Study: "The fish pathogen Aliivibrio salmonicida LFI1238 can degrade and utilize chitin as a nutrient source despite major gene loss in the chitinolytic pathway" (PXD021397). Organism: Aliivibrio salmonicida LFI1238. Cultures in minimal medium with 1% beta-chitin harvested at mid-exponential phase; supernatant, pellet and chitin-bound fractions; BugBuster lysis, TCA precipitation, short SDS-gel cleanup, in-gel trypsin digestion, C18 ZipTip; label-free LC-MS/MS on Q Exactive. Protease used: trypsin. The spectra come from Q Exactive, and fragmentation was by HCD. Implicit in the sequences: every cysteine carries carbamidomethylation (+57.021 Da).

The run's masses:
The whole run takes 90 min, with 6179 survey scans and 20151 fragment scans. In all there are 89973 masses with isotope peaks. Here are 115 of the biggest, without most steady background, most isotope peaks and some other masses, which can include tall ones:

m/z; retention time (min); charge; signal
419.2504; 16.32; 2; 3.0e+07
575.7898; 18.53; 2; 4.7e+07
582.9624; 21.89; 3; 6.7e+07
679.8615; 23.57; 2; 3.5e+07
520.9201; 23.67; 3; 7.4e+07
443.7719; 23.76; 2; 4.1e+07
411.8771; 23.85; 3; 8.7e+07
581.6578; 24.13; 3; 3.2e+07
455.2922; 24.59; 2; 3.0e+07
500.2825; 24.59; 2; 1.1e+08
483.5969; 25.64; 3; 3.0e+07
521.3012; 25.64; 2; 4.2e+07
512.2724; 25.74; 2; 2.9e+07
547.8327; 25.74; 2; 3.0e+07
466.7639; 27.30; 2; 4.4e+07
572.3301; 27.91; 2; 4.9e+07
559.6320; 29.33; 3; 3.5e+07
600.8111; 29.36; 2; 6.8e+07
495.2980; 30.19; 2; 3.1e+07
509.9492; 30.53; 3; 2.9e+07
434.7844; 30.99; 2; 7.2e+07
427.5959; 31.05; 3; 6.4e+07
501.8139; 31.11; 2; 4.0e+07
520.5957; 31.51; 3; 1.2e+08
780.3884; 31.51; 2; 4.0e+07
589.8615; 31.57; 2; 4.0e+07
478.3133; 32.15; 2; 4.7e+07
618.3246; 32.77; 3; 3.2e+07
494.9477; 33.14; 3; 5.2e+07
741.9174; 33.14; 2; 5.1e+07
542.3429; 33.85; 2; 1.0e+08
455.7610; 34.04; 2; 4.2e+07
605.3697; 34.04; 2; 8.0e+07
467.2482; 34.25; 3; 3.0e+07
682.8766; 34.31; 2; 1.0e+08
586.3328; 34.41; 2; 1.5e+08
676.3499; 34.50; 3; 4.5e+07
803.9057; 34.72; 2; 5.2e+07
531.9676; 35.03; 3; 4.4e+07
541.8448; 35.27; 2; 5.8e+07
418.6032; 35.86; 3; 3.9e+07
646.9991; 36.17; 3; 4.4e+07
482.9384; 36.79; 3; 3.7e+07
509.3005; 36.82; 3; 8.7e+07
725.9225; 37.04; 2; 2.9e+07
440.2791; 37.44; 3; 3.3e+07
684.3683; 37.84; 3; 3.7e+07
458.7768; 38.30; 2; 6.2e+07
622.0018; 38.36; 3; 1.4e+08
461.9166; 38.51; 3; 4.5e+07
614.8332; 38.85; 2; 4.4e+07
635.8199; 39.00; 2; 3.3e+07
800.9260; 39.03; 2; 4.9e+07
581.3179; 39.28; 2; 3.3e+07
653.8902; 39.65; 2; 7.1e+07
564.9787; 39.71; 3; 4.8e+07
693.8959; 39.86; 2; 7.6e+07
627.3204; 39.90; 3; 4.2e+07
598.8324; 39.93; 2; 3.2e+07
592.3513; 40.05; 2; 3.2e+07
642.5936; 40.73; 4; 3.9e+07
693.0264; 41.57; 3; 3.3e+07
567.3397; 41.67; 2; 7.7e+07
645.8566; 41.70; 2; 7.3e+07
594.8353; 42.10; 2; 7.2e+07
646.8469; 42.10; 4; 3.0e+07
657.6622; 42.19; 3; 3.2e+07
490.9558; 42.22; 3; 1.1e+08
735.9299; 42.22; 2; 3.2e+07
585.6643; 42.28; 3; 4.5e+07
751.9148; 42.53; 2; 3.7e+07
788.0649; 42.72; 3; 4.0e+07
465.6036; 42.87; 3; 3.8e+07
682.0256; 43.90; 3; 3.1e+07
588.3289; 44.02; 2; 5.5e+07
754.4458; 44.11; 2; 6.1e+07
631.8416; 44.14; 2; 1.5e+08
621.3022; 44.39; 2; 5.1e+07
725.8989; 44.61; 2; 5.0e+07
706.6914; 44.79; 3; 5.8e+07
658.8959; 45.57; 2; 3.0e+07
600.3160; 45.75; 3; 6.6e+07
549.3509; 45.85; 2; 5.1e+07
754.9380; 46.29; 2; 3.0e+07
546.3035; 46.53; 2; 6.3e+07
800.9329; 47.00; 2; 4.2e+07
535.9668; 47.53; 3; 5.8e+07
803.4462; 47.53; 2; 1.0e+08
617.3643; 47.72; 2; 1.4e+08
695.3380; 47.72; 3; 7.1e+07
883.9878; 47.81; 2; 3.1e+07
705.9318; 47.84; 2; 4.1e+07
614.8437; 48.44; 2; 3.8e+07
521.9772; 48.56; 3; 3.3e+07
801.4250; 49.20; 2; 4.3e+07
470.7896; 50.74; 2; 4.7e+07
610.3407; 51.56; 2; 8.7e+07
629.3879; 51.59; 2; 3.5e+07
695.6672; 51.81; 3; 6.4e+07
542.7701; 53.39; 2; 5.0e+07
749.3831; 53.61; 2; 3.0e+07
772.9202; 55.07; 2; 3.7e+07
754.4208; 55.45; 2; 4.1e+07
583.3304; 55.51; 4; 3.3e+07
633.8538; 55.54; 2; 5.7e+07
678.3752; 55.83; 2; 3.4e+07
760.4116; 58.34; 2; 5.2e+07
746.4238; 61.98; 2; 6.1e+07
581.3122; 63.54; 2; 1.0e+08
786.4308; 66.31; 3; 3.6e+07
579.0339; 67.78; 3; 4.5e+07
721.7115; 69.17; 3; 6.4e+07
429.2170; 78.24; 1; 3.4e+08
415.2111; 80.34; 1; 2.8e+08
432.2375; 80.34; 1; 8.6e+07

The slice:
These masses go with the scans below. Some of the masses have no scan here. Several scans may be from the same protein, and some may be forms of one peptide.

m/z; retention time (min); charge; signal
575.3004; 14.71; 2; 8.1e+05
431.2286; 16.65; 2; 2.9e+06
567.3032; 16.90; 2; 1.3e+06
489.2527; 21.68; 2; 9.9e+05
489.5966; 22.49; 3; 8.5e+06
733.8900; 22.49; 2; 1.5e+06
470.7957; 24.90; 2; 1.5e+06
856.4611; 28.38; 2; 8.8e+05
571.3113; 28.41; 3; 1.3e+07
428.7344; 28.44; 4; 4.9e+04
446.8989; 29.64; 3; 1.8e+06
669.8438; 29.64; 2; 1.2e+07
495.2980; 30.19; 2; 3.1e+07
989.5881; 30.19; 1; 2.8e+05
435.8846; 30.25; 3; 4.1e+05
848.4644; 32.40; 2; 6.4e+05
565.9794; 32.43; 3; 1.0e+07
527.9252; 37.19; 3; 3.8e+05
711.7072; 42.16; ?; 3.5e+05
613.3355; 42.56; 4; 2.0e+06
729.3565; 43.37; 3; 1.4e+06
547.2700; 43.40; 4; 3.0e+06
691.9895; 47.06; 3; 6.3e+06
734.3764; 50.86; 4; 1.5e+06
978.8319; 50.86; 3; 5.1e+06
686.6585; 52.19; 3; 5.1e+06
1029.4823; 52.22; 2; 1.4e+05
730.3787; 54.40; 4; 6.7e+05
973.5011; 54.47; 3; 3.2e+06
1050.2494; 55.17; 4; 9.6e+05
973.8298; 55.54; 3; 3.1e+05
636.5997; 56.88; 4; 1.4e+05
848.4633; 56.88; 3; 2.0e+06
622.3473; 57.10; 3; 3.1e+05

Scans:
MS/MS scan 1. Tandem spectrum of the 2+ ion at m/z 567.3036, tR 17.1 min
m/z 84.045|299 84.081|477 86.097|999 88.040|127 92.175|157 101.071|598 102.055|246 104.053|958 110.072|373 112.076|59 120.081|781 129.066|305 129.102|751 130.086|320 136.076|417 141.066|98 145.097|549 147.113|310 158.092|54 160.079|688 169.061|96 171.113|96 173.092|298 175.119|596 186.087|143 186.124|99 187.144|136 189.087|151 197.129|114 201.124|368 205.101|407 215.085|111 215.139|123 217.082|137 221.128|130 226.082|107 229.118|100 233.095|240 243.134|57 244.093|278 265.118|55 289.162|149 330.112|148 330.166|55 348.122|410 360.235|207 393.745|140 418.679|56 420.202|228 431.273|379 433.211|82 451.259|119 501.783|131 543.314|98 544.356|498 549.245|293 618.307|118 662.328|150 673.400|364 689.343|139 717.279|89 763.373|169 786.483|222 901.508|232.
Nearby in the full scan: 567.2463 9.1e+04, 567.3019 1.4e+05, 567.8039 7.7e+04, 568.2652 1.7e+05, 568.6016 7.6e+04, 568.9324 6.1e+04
Proposed peptides:
  MTDLELAGKR [secure, 99%]
Assigned peaks:
84.045 → E-H2O immonium
84.081 → K-NH3 immonium
86.097 → L/I immonium
88.040 → D immonium
102.055 → E immonium
104.053 → M immonium
158.092 → y1-NH3+
175.119 → y1+
205.101 → a2+
215.085 → b2-H2O+
233.095 → b2+
330.112 → b3-H2O+
330.166 → int TDL
348.122 → b3+
360.235 → y3+
393.745 → y7++
431.273 → y4+
451.259 → y8++
501.783 → y9++
544.356 → y5+
673.400 → y6+
786.483 → y7+
901.508 → y8+
Further peaks fit a co-eluting peptide: GADQTLEMGGR/2 at m/z 567.76, with b2+ 129.066, b3+ 244.093, y3+ 289.162, y4+ 420.202, y5+ 549.245, y6+ 662.328, y7+ 763.373

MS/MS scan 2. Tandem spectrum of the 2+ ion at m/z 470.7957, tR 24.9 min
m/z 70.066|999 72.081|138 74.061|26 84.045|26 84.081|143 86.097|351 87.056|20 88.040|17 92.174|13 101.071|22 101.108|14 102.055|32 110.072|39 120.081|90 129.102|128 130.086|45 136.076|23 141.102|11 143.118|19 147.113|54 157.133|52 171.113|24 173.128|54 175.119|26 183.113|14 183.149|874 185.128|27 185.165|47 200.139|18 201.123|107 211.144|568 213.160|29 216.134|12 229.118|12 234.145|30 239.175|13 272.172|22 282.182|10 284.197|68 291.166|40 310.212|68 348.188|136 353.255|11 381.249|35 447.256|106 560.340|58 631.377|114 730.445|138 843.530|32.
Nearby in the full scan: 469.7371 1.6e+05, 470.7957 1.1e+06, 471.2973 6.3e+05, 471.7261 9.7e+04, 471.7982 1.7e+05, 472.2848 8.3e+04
Proposed peptides:
  PLVAIVGGSK [secure, 99%]
Assigned peaks:
70.066 → P immonium
72.081 → V immonium
84.081 → K-NH3 immonium
86.097 → L/I immonium
101.108 → K immonium
129.102 → y1-H2O+
130.086 → y1-NH3+
143.118 → int VA-CO
147.113 → y1+
157.133 → int AI-CO
171.113 → int VA
183.149 → a2+
185.128 → int AI
185.165 → int LV-CO
211.144 → b2+
213.160 → int LV
216.134 → y2-H2O+
234.145 → y2+
284.197 → int LVA
291.166 → y3+
310.212 → b3+
348.188 → y4+
353.255 → a4+
381.249 → b4+
447.256 → y5+
560.340 → y6+
631.377 → y7+
730.445 → y8+
843.530 → y9+

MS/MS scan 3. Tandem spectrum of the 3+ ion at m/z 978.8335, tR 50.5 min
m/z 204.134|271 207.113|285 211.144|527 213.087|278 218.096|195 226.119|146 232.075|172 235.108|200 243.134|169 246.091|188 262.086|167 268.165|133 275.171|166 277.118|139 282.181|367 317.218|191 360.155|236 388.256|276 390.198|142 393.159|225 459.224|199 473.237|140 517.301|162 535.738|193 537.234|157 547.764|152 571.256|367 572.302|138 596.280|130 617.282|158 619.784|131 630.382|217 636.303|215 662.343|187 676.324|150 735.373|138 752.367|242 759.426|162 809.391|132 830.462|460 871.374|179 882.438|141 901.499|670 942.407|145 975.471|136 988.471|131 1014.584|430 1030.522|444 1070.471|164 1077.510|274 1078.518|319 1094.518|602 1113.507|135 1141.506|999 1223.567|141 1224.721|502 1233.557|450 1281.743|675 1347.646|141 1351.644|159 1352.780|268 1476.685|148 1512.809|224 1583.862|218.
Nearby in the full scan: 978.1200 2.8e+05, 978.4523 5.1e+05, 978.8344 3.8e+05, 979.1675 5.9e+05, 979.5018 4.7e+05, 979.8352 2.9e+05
Proposed peptides:
  AQASTHGVGM(ox)NAPIACAGPLLAAELEALGK [secure, 99%]
Assigned peaks:
204.134 → y2+
211.144 → int PI
226.119 → int AGP
232.075 → int AC
243.134 → int EL
262.086 → int M(ox)N
268.165 → int GPL
282.181 → int API
317.218 → y3+
388.256 → y4+
459.224 → b5+
517.301 → y5+
535.738 → b11++
571.256 → b12++
596.280 → b6+
619.784 → b13++
630.382 → y6+
676.324 → b14++
752.367 → b8+
759.426 → y7+
809.391 → b9+
830.462 → y8+
901.499 → y9+
1014.584 → y10+
1070.471 → b11+
1077.510 → b12-CH4SO+
1078.518 → b12-CH4SO+ isotope
1113.507 → a12+
1141.506 → b12+
1224.721 → y12+
1281.743 → y13+
1351.644 → b14+
1352.780 → y14+
1512.809 → y15+

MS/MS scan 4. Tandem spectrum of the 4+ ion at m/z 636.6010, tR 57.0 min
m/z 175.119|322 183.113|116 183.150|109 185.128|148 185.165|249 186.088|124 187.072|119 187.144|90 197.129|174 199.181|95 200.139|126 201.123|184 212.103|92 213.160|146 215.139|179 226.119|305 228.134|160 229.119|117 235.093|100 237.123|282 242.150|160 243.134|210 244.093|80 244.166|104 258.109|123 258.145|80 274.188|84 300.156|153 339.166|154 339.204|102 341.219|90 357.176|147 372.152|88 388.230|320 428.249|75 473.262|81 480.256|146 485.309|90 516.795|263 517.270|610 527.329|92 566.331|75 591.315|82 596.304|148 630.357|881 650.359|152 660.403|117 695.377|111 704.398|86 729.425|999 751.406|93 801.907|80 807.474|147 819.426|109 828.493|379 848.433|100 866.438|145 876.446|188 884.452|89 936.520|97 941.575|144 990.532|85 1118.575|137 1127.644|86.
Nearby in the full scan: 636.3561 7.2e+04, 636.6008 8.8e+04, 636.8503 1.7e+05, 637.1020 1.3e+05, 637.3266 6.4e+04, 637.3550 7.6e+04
Proposed peptides:
  LAKDYLDGLELNAGELVVLENVR [secure, 99%]
Assigned peaks:
175.119 → y1+
185.128 → b2+
185.165 → int LV-CO
186.088 → int NA
187.072 → int GE
200.139 → int AK
201.123 → int LD-CO
213.160 → int LV
215.139 → int LE-CO
228.134 → int LN
229.119 → int LD
243.134 → int LE
244.093 → int EN
258.109 → int AGE
274.188 → y2+
300.156 → int GLE
339.166 → int ELN-H2O
357.176 → int ELN
372.152 → int NAGE
388.230 → y3+
428.249 → b4+
517.270 → y4+
591.315 → b5+
630.357 → y5+
704.398 → b6+
729.425 → y6+
801.907 → b15++
819.426 → b7+
828.493 → y7+
876.446 → b8+
941.575 → y8+
1118.575 → b10+
1127.644 → y10+

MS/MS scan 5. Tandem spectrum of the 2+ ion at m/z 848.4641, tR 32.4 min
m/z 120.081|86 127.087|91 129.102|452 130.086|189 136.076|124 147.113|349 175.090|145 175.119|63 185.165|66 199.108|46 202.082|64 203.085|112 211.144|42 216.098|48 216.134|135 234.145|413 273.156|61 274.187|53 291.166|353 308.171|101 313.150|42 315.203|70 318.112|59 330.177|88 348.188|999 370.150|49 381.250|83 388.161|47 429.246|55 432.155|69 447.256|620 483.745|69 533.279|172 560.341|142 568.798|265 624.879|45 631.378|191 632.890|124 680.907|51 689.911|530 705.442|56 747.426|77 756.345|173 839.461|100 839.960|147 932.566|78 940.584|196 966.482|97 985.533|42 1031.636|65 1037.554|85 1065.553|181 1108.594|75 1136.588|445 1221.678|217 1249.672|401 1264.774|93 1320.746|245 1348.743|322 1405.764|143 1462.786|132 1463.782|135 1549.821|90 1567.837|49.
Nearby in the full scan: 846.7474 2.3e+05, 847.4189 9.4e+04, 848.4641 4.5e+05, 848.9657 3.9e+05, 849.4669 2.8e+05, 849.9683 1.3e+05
Against scan 2, this peptide measures about 755.34 Da heavier. The peaks in common include scan 2's y1+, y2+, y3+, y4+, y5+, y6+ and y7+. Shifted by that mass: scan 2's b2+ to 966.482 (b9+ here), b3+ to 1065.553 (b10+ here), b4+ to 1136.588 (b11+ here).
Proposed peptides:
  AMDNPARPLVAIVGGSK [secure, 99%]
Assigned peaks:
129.102 → y1-H2O+
130.086 → y1-NH3+
147.113 → y1+
175.090 → a2+
202.082 → int GGS
203.085 → b2+
211.144 → int PL
216.134 → y2-H2O+
234.145 → y2+
273.156 → y3-H2O+
291.166 → y3+
318.112 → b3+
330.177 → y4-H2O+
348.188 → y4+
381.250 → int PLVA
429.246 → y5-H2O+
432.155 → b4+
447.256 → y5+
483.745 → b9++
533.279 → b10++
560.341 → y6+
568.798 → b11++
631.378 → y7+
632.890 → y13++
680.907 → y14-H2O++
689.911 → y14++
747.426 → y15++
756.345 → b7+
839.461 → precursor-H2O++
839.960 → precursor-H2O++ isotope
940.584 → y10+
966.482 → b9+
1037.554 → a10+
1065.553 → b10+
1108.594 → a11+
1136.588 → b11+
1221.678 → a12+
1249.672 → b12+
1264.774 → y13+
1320.746 → a13+
1348.743 → b13+
1405.764 → b14+
1462.786 → b15+
1463.782 → b15+ isotope
1549.821 → b16+

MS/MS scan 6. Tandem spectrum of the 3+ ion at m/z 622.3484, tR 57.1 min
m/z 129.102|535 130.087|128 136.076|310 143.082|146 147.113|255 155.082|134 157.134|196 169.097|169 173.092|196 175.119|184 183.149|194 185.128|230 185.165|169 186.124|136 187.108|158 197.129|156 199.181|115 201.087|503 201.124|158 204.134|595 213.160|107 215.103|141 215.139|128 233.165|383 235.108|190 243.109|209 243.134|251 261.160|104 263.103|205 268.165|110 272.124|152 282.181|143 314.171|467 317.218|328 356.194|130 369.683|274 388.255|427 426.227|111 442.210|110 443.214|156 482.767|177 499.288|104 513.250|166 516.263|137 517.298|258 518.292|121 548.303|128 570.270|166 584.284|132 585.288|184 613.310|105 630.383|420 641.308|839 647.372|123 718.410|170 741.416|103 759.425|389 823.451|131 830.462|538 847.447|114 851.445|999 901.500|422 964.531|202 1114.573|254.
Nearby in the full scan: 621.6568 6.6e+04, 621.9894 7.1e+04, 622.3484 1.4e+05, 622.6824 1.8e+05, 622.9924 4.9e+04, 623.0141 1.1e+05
Relative to scan 3, the neutral mass is about 1069.46 Da lighter. Shared peaks include that scan's y2+, y3+, y4+, y5+, y6+, y7+, y8+ and y9+. Shifted by that mass: scan 3's b14+ to 282.181 (b3+ here).
Proposed peptides:
  APIACAGPLLAAELEALGK [secure, 98%]
Assigned peaks:
129.102 → y1-H2O+
130.087 → y1-NH3+
143.082 → int AA
147.113 → y1+
155.082 → int GP
157.134 → int IA-CO
169.097 → b2+
173.092 → int AE-CO
185.128 → int IA
186.124 → y2-H2O+
187.108 → y2-NH3+
201.087 → int AE
204.134 → y2+
215.139 → int EL-CO
243.134 → int EL
268.165 → int GPL
272.124 → int AAE
282.181 → b3+
314.171 → int AEL
317.218 → y3+
388.255 → y4+
442.210 → int PIAC
443.214 → int AELE
499.288 → y5-H2O+
513.250 → b5+
517.298 → y5+
570.270 → int PIACAG
584.284 → b6+
613.310 → a7+
630.383 → y6+
641.308 → b7+
741.416 → y7-H2O+
759.425 → y7+
823.451 → a9+
830.462 → y8+
851.445 → b9+
901.500 → y9+
964.531 → b10+

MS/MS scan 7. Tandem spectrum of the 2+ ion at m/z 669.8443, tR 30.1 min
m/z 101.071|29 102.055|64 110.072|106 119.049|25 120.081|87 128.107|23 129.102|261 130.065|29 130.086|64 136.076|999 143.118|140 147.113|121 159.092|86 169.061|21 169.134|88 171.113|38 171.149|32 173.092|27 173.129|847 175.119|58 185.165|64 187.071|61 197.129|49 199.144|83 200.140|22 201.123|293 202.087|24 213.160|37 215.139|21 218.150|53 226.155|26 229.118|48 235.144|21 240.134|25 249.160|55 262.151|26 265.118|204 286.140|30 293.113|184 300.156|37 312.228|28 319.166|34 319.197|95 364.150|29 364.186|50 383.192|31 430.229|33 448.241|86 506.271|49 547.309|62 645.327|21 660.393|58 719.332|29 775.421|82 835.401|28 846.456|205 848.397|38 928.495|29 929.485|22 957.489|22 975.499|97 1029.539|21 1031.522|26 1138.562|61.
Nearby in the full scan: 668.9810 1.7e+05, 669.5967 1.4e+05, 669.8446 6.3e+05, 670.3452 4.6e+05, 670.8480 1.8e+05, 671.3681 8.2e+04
Proposed peptides:
  SLYEADLVETAK [secure, 99%]
Assigned peaks:
102.055 → E immonium
129.102 → y1-H2O+
130.086 → y1-NH3+
136.076 → Y immonium
147.113 → y1+
173.092 → int TA
173.129 → a2+
185.165 → int LV-CO
187.071 → int AD
200.140 → y2-H2O+
201.123 → b2+
213.160 → int LV
218.150 → y2+
229.118 → int DL
265.118 → int YE-CO
293.113 → int YE
300.156 → int ADL
319.197 → y3+
364.150 → int YEA
364.186 → b3+
430.229 → y4-H2O+
448.241 → y4+
547.309 → y5+
660.393 → y6+
775.421 → y7+
846.456 → y8+
957.489 → y9-H2O+
975.499 → y9+
1138.562 → y10+

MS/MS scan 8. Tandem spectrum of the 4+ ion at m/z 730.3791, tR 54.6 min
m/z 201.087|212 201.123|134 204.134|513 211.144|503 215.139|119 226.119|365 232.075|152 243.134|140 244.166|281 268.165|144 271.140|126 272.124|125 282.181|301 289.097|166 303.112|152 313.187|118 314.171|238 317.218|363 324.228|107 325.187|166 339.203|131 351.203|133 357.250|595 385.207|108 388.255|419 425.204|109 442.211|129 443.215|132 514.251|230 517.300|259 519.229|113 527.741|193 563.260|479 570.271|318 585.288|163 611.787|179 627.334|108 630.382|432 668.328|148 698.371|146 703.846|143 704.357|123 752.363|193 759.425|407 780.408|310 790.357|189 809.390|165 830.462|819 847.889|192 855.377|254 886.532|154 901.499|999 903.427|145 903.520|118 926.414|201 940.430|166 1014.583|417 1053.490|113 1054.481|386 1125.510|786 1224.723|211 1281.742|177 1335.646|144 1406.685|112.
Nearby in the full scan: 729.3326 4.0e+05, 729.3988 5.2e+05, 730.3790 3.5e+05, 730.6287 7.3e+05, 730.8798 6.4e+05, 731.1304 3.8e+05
Compared with scan 3, the neutral mass is about 15.99 Da lighter. Shared peaks include scan 3's y5+, y6+, y7+, y8+, y9+, y10+, y12+ and y13+. Shifted by that mass, divided by the ion's charge: that scan's b11+ to 1054.481, b11++ to 527.741, b12+ to 1125.510, b12++ to 563.260, b13++ to 611.787.
Proposed peptides:
  AQASTHGVGMNAPIACAGPLLAAELEALGK [secure, 99%]
Assigned peaks:
201.087 → int AE
204.134 → y2+
211.144 → int PI
215.139 → int EL-CO
226.119 → int AGP
232.075 → int AC
243.134 → int EL
268.165 → int GPL
271.140 → b3+
272.124 → int AAE
282.181 → int API
289.097 → int CAG
303.112 → int GMN
314.171 → int AEL
317.218 → y3+
324.228 → int PLL
339.203 → int AGPL
385.207 → int LAAE
388.255 → y4+
442.211 → int PIAC
443.215 → int AELE
517.300 → y5+
519.229 → b11-NH3++
527.741 → b11++
563.260 → b12++
570.271 → int PIACAG
611.787 → b13++
630.382 → y6+
668.328 → b14++
703.846 → b15++
752.363 → b8+
759.425 → y7+
809.390 → b9+
830.462 → y8+
847.889 → b18++
901.499 → y9+
940.430 → b10+
1014.583 → y10+
1054.481 → b11+
1125.510 → b12+
1224.723 → y12+
1281.742 → y13+
1335.646 → b14+
1406.685 → b15+

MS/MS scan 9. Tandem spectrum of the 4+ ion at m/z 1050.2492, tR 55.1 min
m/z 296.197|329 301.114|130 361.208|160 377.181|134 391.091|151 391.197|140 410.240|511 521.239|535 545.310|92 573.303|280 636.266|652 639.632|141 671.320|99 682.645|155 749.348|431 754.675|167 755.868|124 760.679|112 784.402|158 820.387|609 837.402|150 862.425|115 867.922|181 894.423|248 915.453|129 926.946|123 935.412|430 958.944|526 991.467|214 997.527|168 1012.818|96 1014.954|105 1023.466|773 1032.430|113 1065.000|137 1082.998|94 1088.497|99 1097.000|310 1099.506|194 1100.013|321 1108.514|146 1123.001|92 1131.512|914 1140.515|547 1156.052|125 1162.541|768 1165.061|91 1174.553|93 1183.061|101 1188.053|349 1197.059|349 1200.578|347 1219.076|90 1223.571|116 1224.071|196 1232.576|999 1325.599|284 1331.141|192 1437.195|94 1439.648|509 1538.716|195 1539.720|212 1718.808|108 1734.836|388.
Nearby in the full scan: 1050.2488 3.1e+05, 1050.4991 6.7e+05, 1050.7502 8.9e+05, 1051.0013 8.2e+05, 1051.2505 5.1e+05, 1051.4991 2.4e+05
Proposed peptides:
  VM(ox)VTSHLGRPTEGEYNEEFSLAPVVNYLNDALDCDVK [secure, 99%]
Assigned peaks:
296.197 → int PVV
301.114 → int NDA
361.208 → y3+
377.181 → int VNY
391.091 → int DCD
391.197 → int NYL
410.240 → int PVVN
521.239 → y4+
573.303 → int PVVNY
636.266 → y5+
639.632 → b17+++
671.320 → b6+
682.645 → b18+++
749.348 → y6+
755.868 → b14++
760.679 → b20+++
784.402 → b7+
820.387 → y7+
837.402 → b15++
867.922 → y15++
894.423 → b16++
935.412 → y8+
958.944 → b17++
997.527 → b9+
1012.818 → b27+++
1014.954 → b18-NH3++
1023.466 → b18++
1032.430 → y9-NH3+
1097.000 → b19++
1131.512 → b20-H2O++
1140.515 → b20++
1162.541 → y10+
1188.053 → b21-H2O++
1197.059 → b21++
1223.571 → b22-H2O++
1224.071 → b22-NH3++
1232.576 → b22++
1325.599 → y11+
1437.195 → b26++
1439.648 → y12+
1538.716 → y13+
1539.720 → y13+ isotope
1734.836 → y15+

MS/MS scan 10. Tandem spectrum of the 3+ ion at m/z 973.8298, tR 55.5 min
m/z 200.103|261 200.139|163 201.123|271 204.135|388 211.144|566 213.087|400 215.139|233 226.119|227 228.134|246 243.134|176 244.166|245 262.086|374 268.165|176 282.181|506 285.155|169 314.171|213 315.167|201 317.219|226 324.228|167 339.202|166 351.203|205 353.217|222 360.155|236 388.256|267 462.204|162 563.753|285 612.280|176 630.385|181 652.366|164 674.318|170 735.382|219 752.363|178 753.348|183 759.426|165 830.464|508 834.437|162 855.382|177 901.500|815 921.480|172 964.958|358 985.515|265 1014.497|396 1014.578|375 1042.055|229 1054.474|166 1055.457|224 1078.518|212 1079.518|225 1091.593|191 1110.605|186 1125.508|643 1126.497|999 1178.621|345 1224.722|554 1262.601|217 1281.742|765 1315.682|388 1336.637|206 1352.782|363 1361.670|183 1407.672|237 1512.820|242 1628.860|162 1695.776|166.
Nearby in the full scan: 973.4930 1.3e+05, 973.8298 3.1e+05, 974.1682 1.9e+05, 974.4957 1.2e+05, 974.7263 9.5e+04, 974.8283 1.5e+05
Compared with scan 8, this peptide measures about 0.98 Da heavier. The peaks in common include scan 8's y4+, y6+, y7+, y8+, y9+, y10+, y12+ and y13+. Moved by the same mass, divided by the ion's charge: that scan's b11+ to 1055.457, b12+ to 1126.497, b12++ to 563.753, b13++ to 612.280, b14+ to 1336.637.
Proposed peptides:
  AQASTHGVGMN(deam)APIACAGPLLAAELEALGK [favoured, 75%]
Assigned peaks:
200.103 → b2+
204.135 → y2+
211.144 → int PI
215.139 → int EL-CO
226.119 → int AGP
243.134 → int EL
268.165 → int GPL
282.181 → int API
314.171 → int AEL
317.219 → y3+
324.228 → int PLL
339.202 → int AGPL
353.217 → int APIA
388.256 → y4+
462.204 → b10-NH3++
563.753 → b12++
612.280 → b13++
630.385 → y6+
752.363 → b8+
759.426 → y7+
830.464 → y8+
901.500 → y9+
1014.578 → y10+
1055.457 → b11+
1126.497 → b12+
1224.722 → y12+
1281.742 → y13+
1336.637 → b14+
1352.782 → y14+
1407.672 → b15+
1512.820 → y15+

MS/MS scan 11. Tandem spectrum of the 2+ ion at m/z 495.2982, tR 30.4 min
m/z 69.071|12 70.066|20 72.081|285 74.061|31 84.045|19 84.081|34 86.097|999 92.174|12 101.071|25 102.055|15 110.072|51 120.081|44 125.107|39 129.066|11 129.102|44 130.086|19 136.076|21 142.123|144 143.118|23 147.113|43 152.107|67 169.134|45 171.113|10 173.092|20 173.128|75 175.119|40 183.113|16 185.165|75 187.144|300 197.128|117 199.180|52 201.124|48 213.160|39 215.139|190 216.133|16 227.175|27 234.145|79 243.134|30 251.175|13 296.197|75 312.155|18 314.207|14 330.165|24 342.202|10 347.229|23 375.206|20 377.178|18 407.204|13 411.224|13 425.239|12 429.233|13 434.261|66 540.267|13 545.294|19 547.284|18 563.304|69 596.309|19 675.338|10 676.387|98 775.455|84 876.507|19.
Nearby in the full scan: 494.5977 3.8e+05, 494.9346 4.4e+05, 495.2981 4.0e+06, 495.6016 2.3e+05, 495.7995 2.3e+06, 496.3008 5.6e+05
Proposed peptides:
  LTVLESLSK [secure, 99%]
Assigned peaks:
72.081 → V immonium
74.061 → T immonium
84.045 → E-H2O immonium
84.081 → K-NH3 immonium
86.097 → L/I immonium
102.055 → E immonium
129.102 → y1-H2O+
130.086 → y1-NH3+
147.113 → y1+
173.128 → int TV-CO
183.113 → int TV-H2O
185.165 → int VL-CO
187.144 → a2+
197.128 → b2-H2O+
201.124 → int TV
213.160 → int VL
215.139 → b2+
216.133 → y2-H2O+
234.145 → y2+
243.134 → int LE
296.197 → b3-H2O+
312.155 → int LES-H2O
314.207 → b3+
330.165 → int LES
342.202 → int VLE
347.229 → y3+
429.233 → int VLES
434.261 → y4+
545.294 → y5-H2O+
563.304 → y5+
676.387 → y6+
775.455 → y7+
876.507 → y8+

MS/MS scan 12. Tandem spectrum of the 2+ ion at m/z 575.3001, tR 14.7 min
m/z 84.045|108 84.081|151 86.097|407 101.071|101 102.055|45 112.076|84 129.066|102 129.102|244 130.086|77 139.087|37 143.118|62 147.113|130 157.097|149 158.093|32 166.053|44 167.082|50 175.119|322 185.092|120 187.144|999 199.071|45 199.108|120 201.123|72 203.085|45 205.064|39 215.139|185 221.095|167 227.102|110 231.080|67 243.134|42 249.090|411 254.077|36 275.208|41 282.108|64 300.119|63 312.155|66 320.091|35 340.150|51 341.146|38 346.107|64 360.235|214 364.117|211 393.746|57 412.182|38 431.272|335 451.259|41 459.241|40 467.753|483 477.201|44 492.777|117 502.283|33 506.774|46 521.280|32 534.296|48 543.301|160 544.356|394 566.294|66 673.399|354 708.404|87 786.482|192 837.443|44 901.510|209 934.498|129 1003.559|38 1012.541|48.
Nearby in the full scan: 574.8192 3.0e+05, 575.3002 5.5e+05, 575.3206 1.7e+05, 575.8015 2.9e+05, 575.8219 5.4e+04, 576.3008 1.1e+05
Against scan 1, this peptide measures about 15.99 Da heavier. Recurring here: scan 1's y3+, y4+, y5+, y6+, y7+, y7++, y8+ and y8++. Moved by the same mass: that scan's b2+ to 249.090, b3+ to 364.117.
Proposed peptides:
  M(ox)TDLELAGKR [secure, 99%]
Assigned peaks:
84.045 → E-H2O immonium
84.081 → K-NH3 immonium
86.097 → L/I immonium
101.071 → int AG-CO
102.055 → E immonium
129.066 → int AG
158.093 → y1-NH3+
175.119 → y1+
185.092 → b2-CH4SO+
215.139 → int LE-CO
221.095 → a2+
231.080 → b2-H2O+
243.134 → int LE
249.090 → b2+
300.119 → b3-CH4SO+
346.107 → b3-H2O+
360.235 → y3+
364.117 → b3+
393.746 → y7++
431.272 → y4+
451.259 → y8++
477.201 → b4+
492.777 → y9-H2O++
543.301 → precursor-CH4SO++
544.356 → y5+
566.294 → precursor-H2O++
673.399 → y6+
786.482 → y7+
901.510 → y8+

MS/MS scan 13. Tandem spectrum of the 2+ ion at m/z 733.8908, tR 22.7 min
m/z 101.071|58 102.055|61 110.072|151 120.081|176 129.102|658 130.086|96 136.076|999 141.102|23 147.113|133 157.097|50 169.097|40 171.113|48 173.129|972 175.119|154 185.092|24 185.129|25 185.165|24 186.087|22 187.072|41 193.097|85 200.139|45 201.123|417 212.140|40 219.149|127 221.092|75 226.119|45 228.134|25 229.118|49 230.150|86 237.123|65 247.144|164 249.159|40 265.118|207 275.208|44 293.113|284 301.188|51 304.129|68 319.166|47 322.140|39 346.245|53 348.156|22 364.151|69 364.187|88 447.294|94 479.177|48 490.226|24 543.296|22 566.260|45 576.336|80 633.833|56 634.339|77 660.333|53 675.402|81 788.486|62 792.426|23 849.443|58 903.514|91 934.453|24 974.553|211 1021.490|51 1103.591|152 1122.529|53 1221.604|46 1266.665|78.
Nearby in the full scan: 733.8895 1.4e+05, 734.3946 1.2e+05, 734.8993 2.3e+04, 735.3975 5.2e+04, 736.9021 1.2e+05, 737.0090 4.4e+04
Against scan 7, this peptide measures about 128.09 Da heavier. Recurring here: scan 7's b2+, b3+ and y1+. Shifted by that mass: that scan's y2+ to 346.245 (y3+ here), y3+ to 447.294 (y4+ here), y4+ to 576.336 (y5+ here), y5+ to 675.402 (y6+ here), y6+ to 788.486 (y7+ here).
Proposed peptides:
  SLYEADLVETAKK [secure, 99%]
Assigned peaks:
102.055 → E immonium
129.102 → y1-H2O+
130.086 → y1-NH3+
136.076 → Y immonium
147.113 → y1+
173.129 → a2+
187.072 → int AD
200.139 → int AK
201.123 → b2+
229.118 → int DL
265.118 → int YE-CO
275.208 → y2+
293.113 → int YE
301.188 → int TAK
346.245 → y3+
364.151 → int YEA
364.187 → b3+
447.294 → y4+
479.177 → int YEAD
543.296 → y10-H2O++
576.336 → y5+
633.833 → y11++
634.339 → y11++ isotope
675.402 → y6+
788.486 → y7+
903.514 → y8+
974.553 → y9+
1103.591 → y10+
1266.665 → y11+

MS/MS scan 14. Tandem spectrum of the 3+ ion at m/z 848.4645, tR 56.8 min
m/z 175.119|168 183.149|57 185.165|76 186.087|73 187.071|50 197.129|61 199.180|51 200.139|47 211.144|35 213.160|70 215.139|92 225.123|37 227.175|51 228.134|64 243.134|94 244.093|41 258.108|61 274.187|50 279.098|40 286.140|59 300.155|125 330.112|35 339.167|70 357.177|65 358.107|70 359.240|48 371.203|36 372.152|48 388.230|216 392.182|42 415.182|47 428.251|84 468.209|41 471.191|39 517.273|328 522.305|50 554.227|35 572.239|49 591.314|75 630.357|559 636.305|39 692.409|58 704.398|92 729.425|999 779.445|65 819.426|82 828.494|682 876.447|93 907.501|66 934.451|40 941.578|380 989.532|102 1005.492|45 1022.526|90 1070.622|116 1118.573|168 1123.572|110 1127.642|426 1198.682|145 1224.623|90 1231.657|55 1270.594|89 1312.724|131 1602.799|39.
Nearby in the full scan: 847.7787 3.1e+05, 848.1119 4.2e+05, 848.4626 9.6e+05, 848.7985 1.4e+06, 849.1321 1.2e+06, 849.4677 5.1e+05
The same neutral mass as scan 4, at another charge and at about the same time. Recurring here: that scan's y2+, y3+, y4+, y5+, y6+, y7+, y8+ and y10+.
Proposed peptides:
  LAKDYLDGLELNAGELVVLENVR [secure, 99%]
Assigned peaks:
175.119 → y1+
185.165 → int LV-CO
186.087 → int NA
187.071 → int GE
200.139 → int AK
213.160 → int LV
215.139 → int LE-CO
225.123 → int LE-H2O
228.134 → int LN
243.134 → int LE
244.093 → int EN
258.108 → int AGE
274.187 → y2+
279.098 → int DY
286.140 → int LDG
300.155 → int GLE
339.167 → int ELN-H2O
357.177 → int ELN
371.203 → y3-NH3+
372.152 → int NAGE
388.230 → y3+
392.182 → int DYL
415.182 → int DGLE
428.251 → b4+
517.273 → y4+
591.314 → b5+
630.357 → y5+
704.398 → b6+
729.425 → y6+
819.426 → b7+
828.494 → y7+
876.447 → b8+
941.578 → y8+
989.532 → b9+
1070.622 → y9+
1118.573 → b10+
1127.642 → y10+
1198.682 → y11+
1231.657 → b11+
1312.724 → y12+
1602.799 → b15+

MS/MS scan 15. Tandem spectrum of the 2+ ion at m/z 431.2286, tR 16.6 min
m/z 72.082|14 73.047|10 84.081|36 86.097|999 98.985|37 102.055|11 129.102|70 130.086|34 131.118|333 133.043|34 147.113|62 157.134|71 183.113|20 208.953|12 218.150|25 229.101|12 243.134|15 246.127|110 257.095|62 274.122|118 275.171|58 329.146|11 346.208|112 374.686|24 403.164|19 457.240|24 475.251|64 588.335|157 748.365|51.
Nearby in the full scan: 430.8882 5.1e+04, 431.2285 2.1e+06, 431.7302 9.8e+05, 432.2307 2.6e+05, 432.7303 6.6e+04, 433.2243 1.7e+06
Proposed peptides:
  LCLEAGAK [secure, 99%]
Assigned peaks:
84.081 → K-NH3 immonium
86.097 → L/I immonium
102.055 → E immonium
129.102 → y1-H2O+
130.086 → y1-NH3+
133.043 → C(cam) immonium
147.113 → y1+
218.150 → y2+
243.134 → int LE
246.127 → a2+
274.122 → b2+
275.171 → y3+
329.146 → int EAGA
346.208 → y4+
374.686 → y7++
403.164 → int CLE
457.240 → y5-H2O+
475.251 → y5+
588.335 → y6+
748.365 → y7+

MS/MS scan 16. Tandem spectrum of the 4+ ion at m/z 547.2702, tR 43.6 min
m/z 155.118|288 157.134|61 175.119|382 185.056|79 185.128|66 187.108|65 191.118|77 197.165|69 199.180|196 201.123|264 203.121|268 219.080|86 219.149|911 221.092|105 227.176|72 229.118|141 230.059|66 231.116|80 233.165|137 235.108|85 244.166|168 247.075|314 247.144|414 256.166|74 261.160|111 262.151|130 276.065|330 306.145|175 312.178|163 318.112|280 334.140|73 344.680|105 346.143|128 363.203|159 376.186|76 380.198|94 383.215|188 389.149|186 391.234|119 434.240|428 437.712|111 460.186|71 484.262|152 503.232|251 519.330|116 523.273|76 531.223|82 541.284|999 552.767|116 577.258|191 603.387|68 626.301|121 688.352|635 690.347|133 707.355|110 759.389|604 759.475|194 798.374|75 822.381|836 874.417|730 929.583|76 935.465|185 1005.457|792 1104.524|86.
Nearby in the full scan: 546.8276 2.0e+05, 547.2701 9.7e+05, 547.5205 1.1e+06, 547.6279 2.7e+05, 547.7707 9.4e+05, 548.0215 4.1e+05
Proposed peptides:
  KYAALCDIFVMDAFGTAHR [secure, 99%]
Assigned peaks:
157.134 → int AL-CO
175.119 → y1+
185.128 → int AL
201.123 → int DI-CO
203.121 → int VM-CO
219.080 → int MD-CO
219.149 → int FV-CO
229.118 → int DI
231.116 → int VM
233.165 → int IF-CO
235.108 → int YA
247.075 → int MD
247.144 → int FV
256.166 → int AAL
261.160 → int IF
276.065 → int CD
306.145 → int YAA
312.178 → y2+
318.112 → int MDA
334.140 → int DAF
344.680 → y6++
346.143 → int VMD
363.203 → b3+
376.186 → int DIF
380.198 → y7++
383.215 → y3+
389.149 → int LCD
434.240 → b4+
437.712 → y8++
460.186 → int ALCD
484.262 → y4+
503.232 → y9++
523.273 → y5-H2O+
541.284 → y5+
552.767 → y10++
626.301 → y11++
688.352 → y6+
707.355 → b6+
759.389 → y7+
822.381 → b7+
874.417 → y8+
935.465 → b8+
1005.457 → y9+
1104.524 → y10+

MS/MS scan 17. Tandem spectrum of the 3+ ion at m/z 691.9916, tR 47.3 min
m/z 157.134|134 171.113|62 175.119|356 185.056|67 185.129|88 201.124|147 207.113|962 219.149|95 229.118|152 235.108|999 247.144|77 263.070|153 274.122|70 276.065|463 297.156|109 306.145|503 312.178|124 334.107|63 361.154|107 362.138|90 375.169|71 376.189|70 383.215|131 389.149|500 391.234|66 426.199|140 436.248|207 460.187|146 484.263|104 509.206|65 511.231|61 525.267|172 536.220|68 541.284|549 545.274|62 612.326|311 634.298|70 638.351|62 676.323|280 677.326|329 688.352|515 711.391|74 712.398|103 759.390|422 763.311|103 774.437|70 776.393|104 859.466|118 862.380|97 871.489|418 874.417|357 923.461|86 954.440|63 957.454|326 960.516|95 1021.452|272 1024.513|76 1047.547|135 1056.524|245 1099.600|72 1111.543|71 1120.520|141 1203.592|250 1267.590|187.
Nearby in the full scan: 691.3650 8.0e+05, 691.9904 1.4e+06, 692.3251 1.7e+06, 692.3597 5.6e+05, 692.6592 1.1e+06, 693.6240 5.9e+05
Against scan 16, this peptide measures about 112.10 Da lighter. The peaks in common include scan 16's y1+, y2+, y3+, y4+, y5+, y6+, y7+ and y8+.
Proposed peptides:
  YAALCDIFVM(ox)DAFGTAHR [secure, 99%]
Assigned peaks:
157.134 → int AL-CO
175.119 → y1+
185.129 → int AL
201.124 → int DI-CO
207.113 → a2+
219.149 → int FV-CO
229.118 → int DI
235.108 → b2+
247.144 → int FV
263.070 → int M(ox)D
274.122 → int LC
276.065 → int CD
306.145 → b3+
312.178 → y2+
334.107 → int M(ox)DA
362.138 → int VM(ox)D
376.189 → int DIF
383.215 → y3+
389.149 → int LCD
460.187 → int ALCD
484.263 → y4+
509.206 → int FVM(ox)D
511.231 → y9++
536.220 → int CDIF
541.284 → y5+
634.298 → y11++
688.352 → y6+
759.390 → y7+
874.417 → y8+
954.440 → b8+
957.454 → y9-CH4SO+
1021.452 → y9+
1056.524 → y10-CH4SO+
1120.520 → y10+
1203.592 → y11-CH4SO+
1267.590 → y11+

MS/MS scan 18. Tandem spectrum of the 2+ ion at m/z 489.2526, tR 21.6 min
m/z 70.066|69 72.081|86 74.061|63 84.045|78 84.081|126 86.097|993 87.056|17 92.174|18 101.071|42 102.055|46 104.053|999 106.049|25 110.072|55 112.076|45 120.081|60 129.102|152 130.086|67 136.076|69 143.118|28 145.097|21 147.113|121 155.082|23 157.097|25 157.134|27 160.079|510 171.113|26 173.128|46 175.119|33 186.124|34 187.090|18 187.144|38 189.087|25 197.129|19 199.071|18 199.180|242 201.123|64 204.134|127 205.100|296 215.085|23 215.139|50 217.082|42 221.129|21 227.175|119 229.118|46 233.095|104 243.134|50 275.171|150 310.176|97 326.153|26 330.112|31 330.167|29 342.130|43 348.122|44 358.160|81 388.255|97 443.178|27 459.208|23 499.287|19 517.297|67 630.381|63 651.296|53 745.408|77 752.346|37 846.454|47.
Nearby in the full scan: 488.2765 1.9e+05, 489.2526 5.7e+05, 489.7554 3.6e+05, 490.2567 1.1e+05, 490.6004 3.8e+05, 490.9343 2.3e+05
Compared with scan 1, this peptide measures about 156.10 Da lighter. Shared peaks include scan 1's b2+ and b3+. Shifted by that mass: scan 1's y3+ to 204.134 (y2+ here), y4+ to 275.171 (y3+ here), y5+ to 388.255 (y4+ here), y6+ to 517.297 (y5+ here), y7+ to 630.381 (y6+ here).
Proposed peptides:
  MTDLELAGK [secure, 99%]
Assigned peaks:
74.061 → T immonium
84.045 → E-H2O immonium
84.081 → K-NH3 immonium
86.097 → L/I immonium
102.055 → E immonium
104.053 → M immonium
129.102 → y1-H2O+
130.086 → y1-NH3+
147.113 → y1+
186.124 → y2-H2O+
189.087 → int TD-CO
199.071 → int TD-H2O
201.123 → int DL-CO
204.134 → y2+
205.100 → a2+
215.085 → b2-H2O+
215.139 → int LE-CO
217.082 → int TD
229.118 → int DL
233.095 → b2+
243.134 → int LE
275.171 → y3+
330.112 → b3-H2O+
330.167 → int TDL
348.122 → b3+
358.160 → int DLE
388.255 → y4+
459.208 → int TDLE
499.287 → y5-H2O+
517.297 → y5+
630.381 → y6+
745.408 → y7+
846.454 → y8+

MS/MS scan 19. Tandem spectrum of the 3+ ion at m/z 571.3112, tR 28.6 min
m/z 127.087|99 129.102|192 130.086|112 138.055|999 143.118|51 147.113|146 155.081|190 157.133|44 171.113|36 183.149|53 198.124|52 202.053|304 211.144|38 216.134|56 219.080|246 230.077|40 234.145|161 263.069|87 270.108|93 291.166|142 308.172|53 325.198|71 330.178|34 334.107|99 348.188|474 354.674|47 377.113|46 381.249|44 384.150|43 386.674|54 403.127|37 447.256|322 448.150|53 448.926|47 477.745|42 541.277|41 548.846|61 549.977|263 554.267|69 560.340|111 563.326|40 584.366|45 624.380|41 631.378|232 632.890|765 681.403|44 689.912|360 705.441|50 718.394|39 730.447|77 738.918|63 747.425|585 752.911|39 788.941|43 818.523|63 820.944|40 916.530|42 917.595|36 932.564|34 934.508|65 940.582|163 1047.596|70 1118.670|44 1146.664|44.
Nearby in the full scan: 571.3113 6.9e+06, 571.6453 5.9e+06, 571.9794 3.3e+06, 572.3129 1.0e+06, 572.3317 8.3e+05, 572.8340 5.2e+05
Against scan 5, this peptide measures about 16.00 Da heavier. Shared peaks include scan 5's y4+, y5+, y6+, y7+, y10+, y13++, y14++ and y15++. Moved by the same mass, divided by the ion's charge: that scan's b2+ to 219.080, b3+ to 334.107, b4+ to 448.150, b10++ to 541.277.
Proposed peptides:
  AM(ox)DNPARPLVAIVGGSK [secure, 99%]
Assigned peaks:
129.102 → y1-H2O+
130.086 → y1-NH3+
143.118 → int VA-CO
147.113 → y1+
155.081 → b2-CH4SO+
171.113 → int VA
183.149 → int PL-CO
211.144 → int PL
216.134 → y2-H2O+
219.080 → b2+
230.077 → int DN
234.145 → y2+
263.069 → int M(ox)D
270.108 → b3-CH4SO+
291.166 → y3+
325.198 → int PAR
330.178 → y4-H2O+
334.107 → b3+
348.188 → y4+
377.113 → int M(ox)DN
381.249 → int PLVA
384.150 → b4-CH4SO+
386.674 → b7++
447.256 → y5+
448.150 → b4+
541.277 → b10++
548.846 → y11++
549.977 → precursor-CH4SO+++
560.340 → y6+
584.366 → y12++
624.380 → y13-NH3++
631.378 → y7+
632.890 → y13++
681.403 → y14-NH3++
689.912 → y14++
730.447 → y8+
738.918 → y15-NH3++
747.425 → y15++
788.941 → y16-CH4SO++
820.944 → y16++
940.582 → y10+

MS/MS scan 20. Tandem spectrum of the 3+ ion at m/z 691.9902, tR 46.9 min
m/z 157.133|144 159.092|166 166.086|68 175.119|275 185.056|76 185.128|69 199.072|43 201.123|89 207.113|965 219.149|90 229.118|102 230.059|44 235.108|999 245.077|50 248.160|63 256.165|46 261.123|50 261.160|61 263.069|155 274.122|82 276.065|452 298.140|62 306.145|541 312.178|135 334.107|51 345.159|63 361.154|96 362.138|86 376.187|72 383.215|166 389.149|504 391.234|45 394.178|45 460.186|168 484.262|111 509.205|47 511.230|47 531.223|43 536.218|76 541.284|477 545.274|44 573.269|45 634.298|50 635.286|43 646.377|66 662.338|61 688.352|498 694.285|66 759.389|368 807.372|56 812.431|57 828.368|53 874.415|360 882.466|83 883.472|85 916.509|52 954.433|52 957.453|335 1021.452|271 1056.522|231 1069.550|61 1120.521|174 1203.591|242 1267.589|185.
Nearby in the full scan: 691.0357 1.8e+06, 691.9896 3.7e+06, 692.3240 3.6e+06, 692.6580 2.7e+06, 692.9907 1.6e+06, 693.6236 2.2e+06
The same precursor as scan 17 and at about the same time. The peaks in common include scan 17's y6+, y7+, y8+, y9+, y9++, y10+, y11+ and y11++.
Proposed peptides:
  YAALCDIFVM(ox)DAFGTAHR [secure, 99%]
Assigned peaks:
157.133 → int AL-CO
175.119 → y1+
185.128 → int AL
201.123 → int DI-CO
207.113 → a2+
229.118 → int DI
235.108 → b2+
256.165 → int AAL
261.160 → int IF
263.069 → int M(ox)D
274.122 → int LC
276.065 → int CD
306.145 → b3+
312.178 → y2+
334.107 → int M(ox)DA
345.159 → int ALC
362.138 → int VM(ox)D
376.187 → int DIF
383.215 → y3+
389.149 → int LCD
394.178 → int FVM(ox)
460.186 → int ALCD
484.262 → y4+
509.205 → int FVM(ox)D
511.230 → y9++
536.218 → int CDIF
541.284 → y5+
634.298 → y11++
688.352 → y6+
694.285 → b6+
759.389 → y7+
807.372 → b7+
828.368 → y14++
874.415 → y8+
954.433 → b8+
957.453 → y9-CH4SO+
1021.452 → y9+
1056.522 → y10-CH4SO+
1120.521 → y10+
1203.591 → y11-CH4SO+
1267.589 → y11+

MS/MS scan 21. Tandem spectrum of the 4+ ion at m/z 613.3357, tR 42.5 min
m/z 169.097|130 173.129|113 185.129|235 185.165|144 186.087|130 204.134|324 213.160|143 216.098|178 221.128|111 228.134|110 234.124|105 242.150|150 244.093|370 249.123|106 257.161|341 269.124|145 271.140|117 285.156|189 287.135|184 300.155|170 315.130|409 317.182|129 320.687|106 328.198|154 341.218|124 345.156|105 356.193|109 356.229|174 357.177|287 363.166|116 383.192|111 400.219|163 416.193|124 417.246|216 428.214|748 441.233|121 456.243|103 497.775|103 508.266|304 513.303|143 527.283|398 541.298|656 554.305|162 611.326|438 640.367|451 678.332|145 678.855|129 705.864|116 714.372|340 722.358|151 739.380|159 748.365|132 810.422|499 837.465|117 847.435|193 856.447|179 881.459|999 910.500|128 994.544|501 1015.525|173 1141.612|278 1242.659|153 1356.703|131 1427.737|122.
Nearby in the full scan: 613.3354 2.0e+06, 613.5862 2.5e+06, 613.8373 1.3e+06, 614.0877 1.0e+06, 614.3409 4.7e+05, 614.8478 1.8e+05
Proposed peptides:
  IADQLVVGGGIANTFIAAQGHNVGK [secure, 99%]
Assigned peaks:
185.129 → b2+
185.165 → int LV-CO
186.087 → int AN
204.134 → y2+
213.160 → int LV
216.098 → int NT
221.128 → int TF-CO
228.134 → int GGI
242.150 → int QL
244.093 → int DQ
249.123 → int TF
269.124 → int ANT-H2O
271.140 → int AAQ
285.156 → int GGGI
287.135 → int ANT
300.155 → b3+
315.130 → int ADQ
341.218 → int QLV
345.156 → int NTF-H2O
356.193 → int GIAN
357.177 → int DQL
363.166 → int NTF
400.219 → y4-NH3+
417.246 → y4+
428.214 → b4+
441.233 → y9++
456.243 → int DQLV
497.775 → y10++
513.303 → a5+
541.298 → b5+
554.305 → y5+
611.326 → y6+
640.367 → b6+
678.855 → y13++
705.864 → y14-NH3++
714.372 → y14++
722.358 → y7-NH3+
739.380 → y7+
810.422 → y8+
847.435 → y18-H2O++
856.447 → y18++
881.459 → y9+
910.500 → b10+
994.544 → y10+
1141.612 → y11+
1242.659 → y12+
1356.703 → y13+
1427.737 → y14+

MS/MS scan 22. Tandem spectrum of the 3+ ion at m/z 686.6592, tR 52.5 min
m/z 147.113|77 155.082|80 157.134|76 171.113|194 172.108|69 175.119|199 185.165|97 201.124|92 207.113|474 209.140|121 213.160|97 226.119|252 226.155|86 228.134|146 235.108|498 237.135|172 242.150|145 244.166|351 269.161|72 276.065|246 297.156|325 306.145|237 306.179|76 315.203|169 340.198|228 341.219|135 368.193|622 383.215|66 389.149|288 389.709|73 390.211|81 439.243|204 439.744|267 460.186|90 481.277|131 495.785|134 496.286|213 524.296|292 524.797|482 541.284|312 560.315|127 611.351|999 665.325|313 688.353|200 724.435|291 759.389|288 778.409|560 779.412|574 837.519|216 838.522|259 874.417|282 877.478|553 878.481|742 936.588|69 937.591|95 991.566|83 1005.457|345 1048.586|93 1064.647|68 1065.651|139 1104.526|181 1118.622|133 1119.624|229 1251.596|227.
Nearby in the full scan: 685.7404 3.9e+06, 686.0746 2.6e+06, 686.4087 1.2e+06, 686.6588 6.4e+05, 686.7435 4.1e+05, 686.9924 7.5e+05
Compared with scan 20, this peptide measures about 15.99 Da lighter. Recurring here: that scan's b2+, b3+, y1+, y3+, y5+, y6+, y7+ and y8+. Shifted by that mass: that scan's y9+ to 1005.457, y10+ to 1104.526, y11+ to 1251.596.
Proposed peptides:
  YAALCDIFVMDAFGTAHR [secure, 99%]
Assigned peaks:
175.119 → y1+
207.113 → a2+
235.108 → b2+
306.145 → b3+
383.215 → y3+
389.149 → int LCD
460.186 → int ALCD
541.284 → y5+
688.353 → y6+
759.389 → y7+
874.417 → y8+
1005.457 → y9+
1104.526 → y10+
1251.596 → y11+
Further peaks fit a co-eluting peptide: HVLEADLVIGAVLIPGAAAPK/3 at m/z 685.41, with y1+ 147.113, b2+ 237.135, y2+ 244.166, y3+ 315.203, y7+ 611.351, b6+ 665.325, y8+ 724.435, b7+ 778.409, y9+ 837.519, b8+ 877.478, y10+ 936.588, y12+ 1064.647, b11+ 1118.622

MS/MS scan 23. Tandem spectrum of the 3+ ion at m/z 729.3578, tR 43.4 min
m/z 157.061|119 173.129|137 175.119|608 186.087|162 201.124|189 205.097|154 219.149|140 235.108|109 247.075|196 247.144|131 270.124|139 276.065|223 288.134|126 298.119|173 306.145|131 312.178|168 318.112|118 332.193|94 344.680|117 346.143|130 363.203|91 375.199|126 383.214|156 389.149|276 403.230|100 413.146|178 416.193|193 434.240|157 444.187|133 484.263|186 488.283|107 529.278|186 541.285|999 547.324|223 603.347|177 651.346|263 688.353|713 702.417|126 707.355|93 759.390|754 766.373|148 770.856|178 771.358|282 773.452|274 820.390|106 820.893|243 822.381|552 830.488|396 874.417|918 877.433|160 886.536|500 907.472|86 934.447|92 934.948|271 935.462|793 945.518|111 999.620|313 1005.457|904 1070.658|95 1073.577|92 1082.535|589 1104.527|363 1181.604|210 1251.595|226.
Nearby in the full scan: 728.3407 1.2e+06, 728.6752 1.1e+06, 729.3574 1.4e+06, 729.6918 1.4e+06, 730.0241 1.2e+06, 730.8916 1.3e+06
Same neutral mass as scan 16, in a different charge state and at about the same time. Recurring here: scan 16's y4+, y5+, y6+, y6++, y7+, y8+, y9+ and y10+.
Proposed peptides:
  KYAALCDIFVMDAFGTAHR [secure, 99%]
Assigned peaks:
175.119 → y1+
205.097 → int FG
219.149 → int FV-CO
235.108 → int YA
247.075 → int MD
247.144 → int FV
276.065 → int CD
306.145 → int YAA
312.178 → y2+
318.112 → int MDA
344.680 → y6++
346.143 → int VMD
363.203 → b3+
383.214 → y3+
389.149 → int LCD
416.193 → int AALC
434.240 → b4+
484.263 → y4+
541.285 → y5+
547.324 → b5+
688.353 → y6+
707.355 → b6+
759.390 → y7+
822.381 → b7+
874.417 → y8+
907.472 → a8+
935.462 → b8+
1005.457 → y9+
1082.535 → b9+
1104.527 → y10+
1181.604 → b10+
1251.595 → y11+
Further peaks fit a co-eluting peptide: EWDLVSREECLDYLAER/3 at m/z 728.34, with y3+ 375.199, y4+ 488.283, y5+ 651.346, y6+ 766.373

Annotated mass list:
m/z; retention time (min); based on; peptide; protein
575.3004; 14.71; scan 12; M(ox)TDLELAGKR; pgk
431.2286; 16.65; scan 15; LCLEAGAK; pgk
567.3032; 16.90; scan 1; MTDLELAGKR; pgk
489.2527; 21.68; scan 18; MTDLELAGK; pgk
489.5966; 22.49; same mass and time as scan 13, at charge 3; SLYEADLVETAKK; pgk
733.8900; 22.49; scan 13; SLYEADLVETAKK; pgk
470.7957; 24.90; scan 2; PLVAIVGGSK; pgk
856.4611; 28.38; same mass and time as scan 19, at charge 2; AM(ox)DNPARPLVAIVGGSK; pgk
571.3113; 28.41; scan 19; AM(ox)DNPARPLVAIVGGSK; pgk
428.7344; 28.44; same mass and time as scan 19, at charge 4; AM(ox)DNPARPLVAIVGGSK; pgk
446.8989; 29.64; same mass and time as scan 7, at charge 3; SLYEADLVETAK; pgk
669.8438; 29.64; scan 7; SLYEADLVETAK; pgk
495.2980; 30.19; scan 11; LTVLESLSK; pgk
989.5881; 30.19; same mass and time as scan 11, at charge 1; LTVLESLSK; pgk
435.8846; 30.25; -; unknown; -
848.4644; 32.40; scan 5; AMDNPARPLVAIVGGSK; pgk
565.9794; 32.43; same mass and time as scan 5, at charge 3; AMDNPARPLVAIVGGSK; pgk
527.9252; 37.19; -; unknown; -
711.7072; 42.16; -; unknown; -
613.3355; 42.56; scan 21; IADQLVVGGGIANTFIAAQGHNVGK; pgk
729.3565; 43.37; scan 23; KYAALCDIFVMDAFGTAHR; pgk
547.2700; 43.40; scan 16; KYAALCDIFVMDAFGTAHR; pgk
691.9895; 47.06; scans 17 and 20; YAALCDIFVM(ox)DAFGTAHR; pgk
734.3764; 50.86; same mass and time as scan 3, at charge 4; AQASTHGVGM(ox)NAPIACAGPLLAAELEALGK; pgk
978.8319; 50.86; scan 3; AQASTHGVGM(ox)NAPIACAGPLLAAELEALGK; pgk
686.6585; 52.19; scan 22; YAALCDIFVMDAFGTAHR; pgk
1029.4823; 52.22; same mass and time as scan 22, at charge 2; YAALCDIFVMDAFGTAHR; pgk
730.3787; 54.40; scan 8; AQASTHGVGMNAPIACAGPLLAAELEALGK; pgk
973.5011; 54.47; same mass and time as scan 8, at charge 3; AQASTHGVGMNAPIACAGPLLAAELEALGK; pgk
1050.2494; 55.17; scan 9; VM(ox)VTSHLGRPTEGEYNEEFSLAPVVNYLNDALDCDVK; pgk
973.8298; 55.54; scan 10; AQASTHGVGMN(deam)APIACAGPLLAAELEALGK (uncertain); pgk, if the peptide is right
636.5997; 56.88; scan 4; LAKDYLDGLELNAGELVVLENVR; pgk
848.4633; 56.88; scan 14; LAKDYLDGLELNAGELVVLENVR; pgk
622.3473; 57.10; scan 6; APIACAGPLLAAELEALGK; pgk

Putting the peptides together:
- Scans 1, 2, 3, 4, 5, 6, 7, 8, 9, 11, 12, 13, 14, 15, 16, 17, 18, 19, 20, 21, 22 and 23: 15 peptides of Phosphoglycerate kinase (pgk, B6EMW2). These scans cover residues 6-15, 46-113, 128-193 and 198-244 of its 387 residues. Scan 10 may belong here too.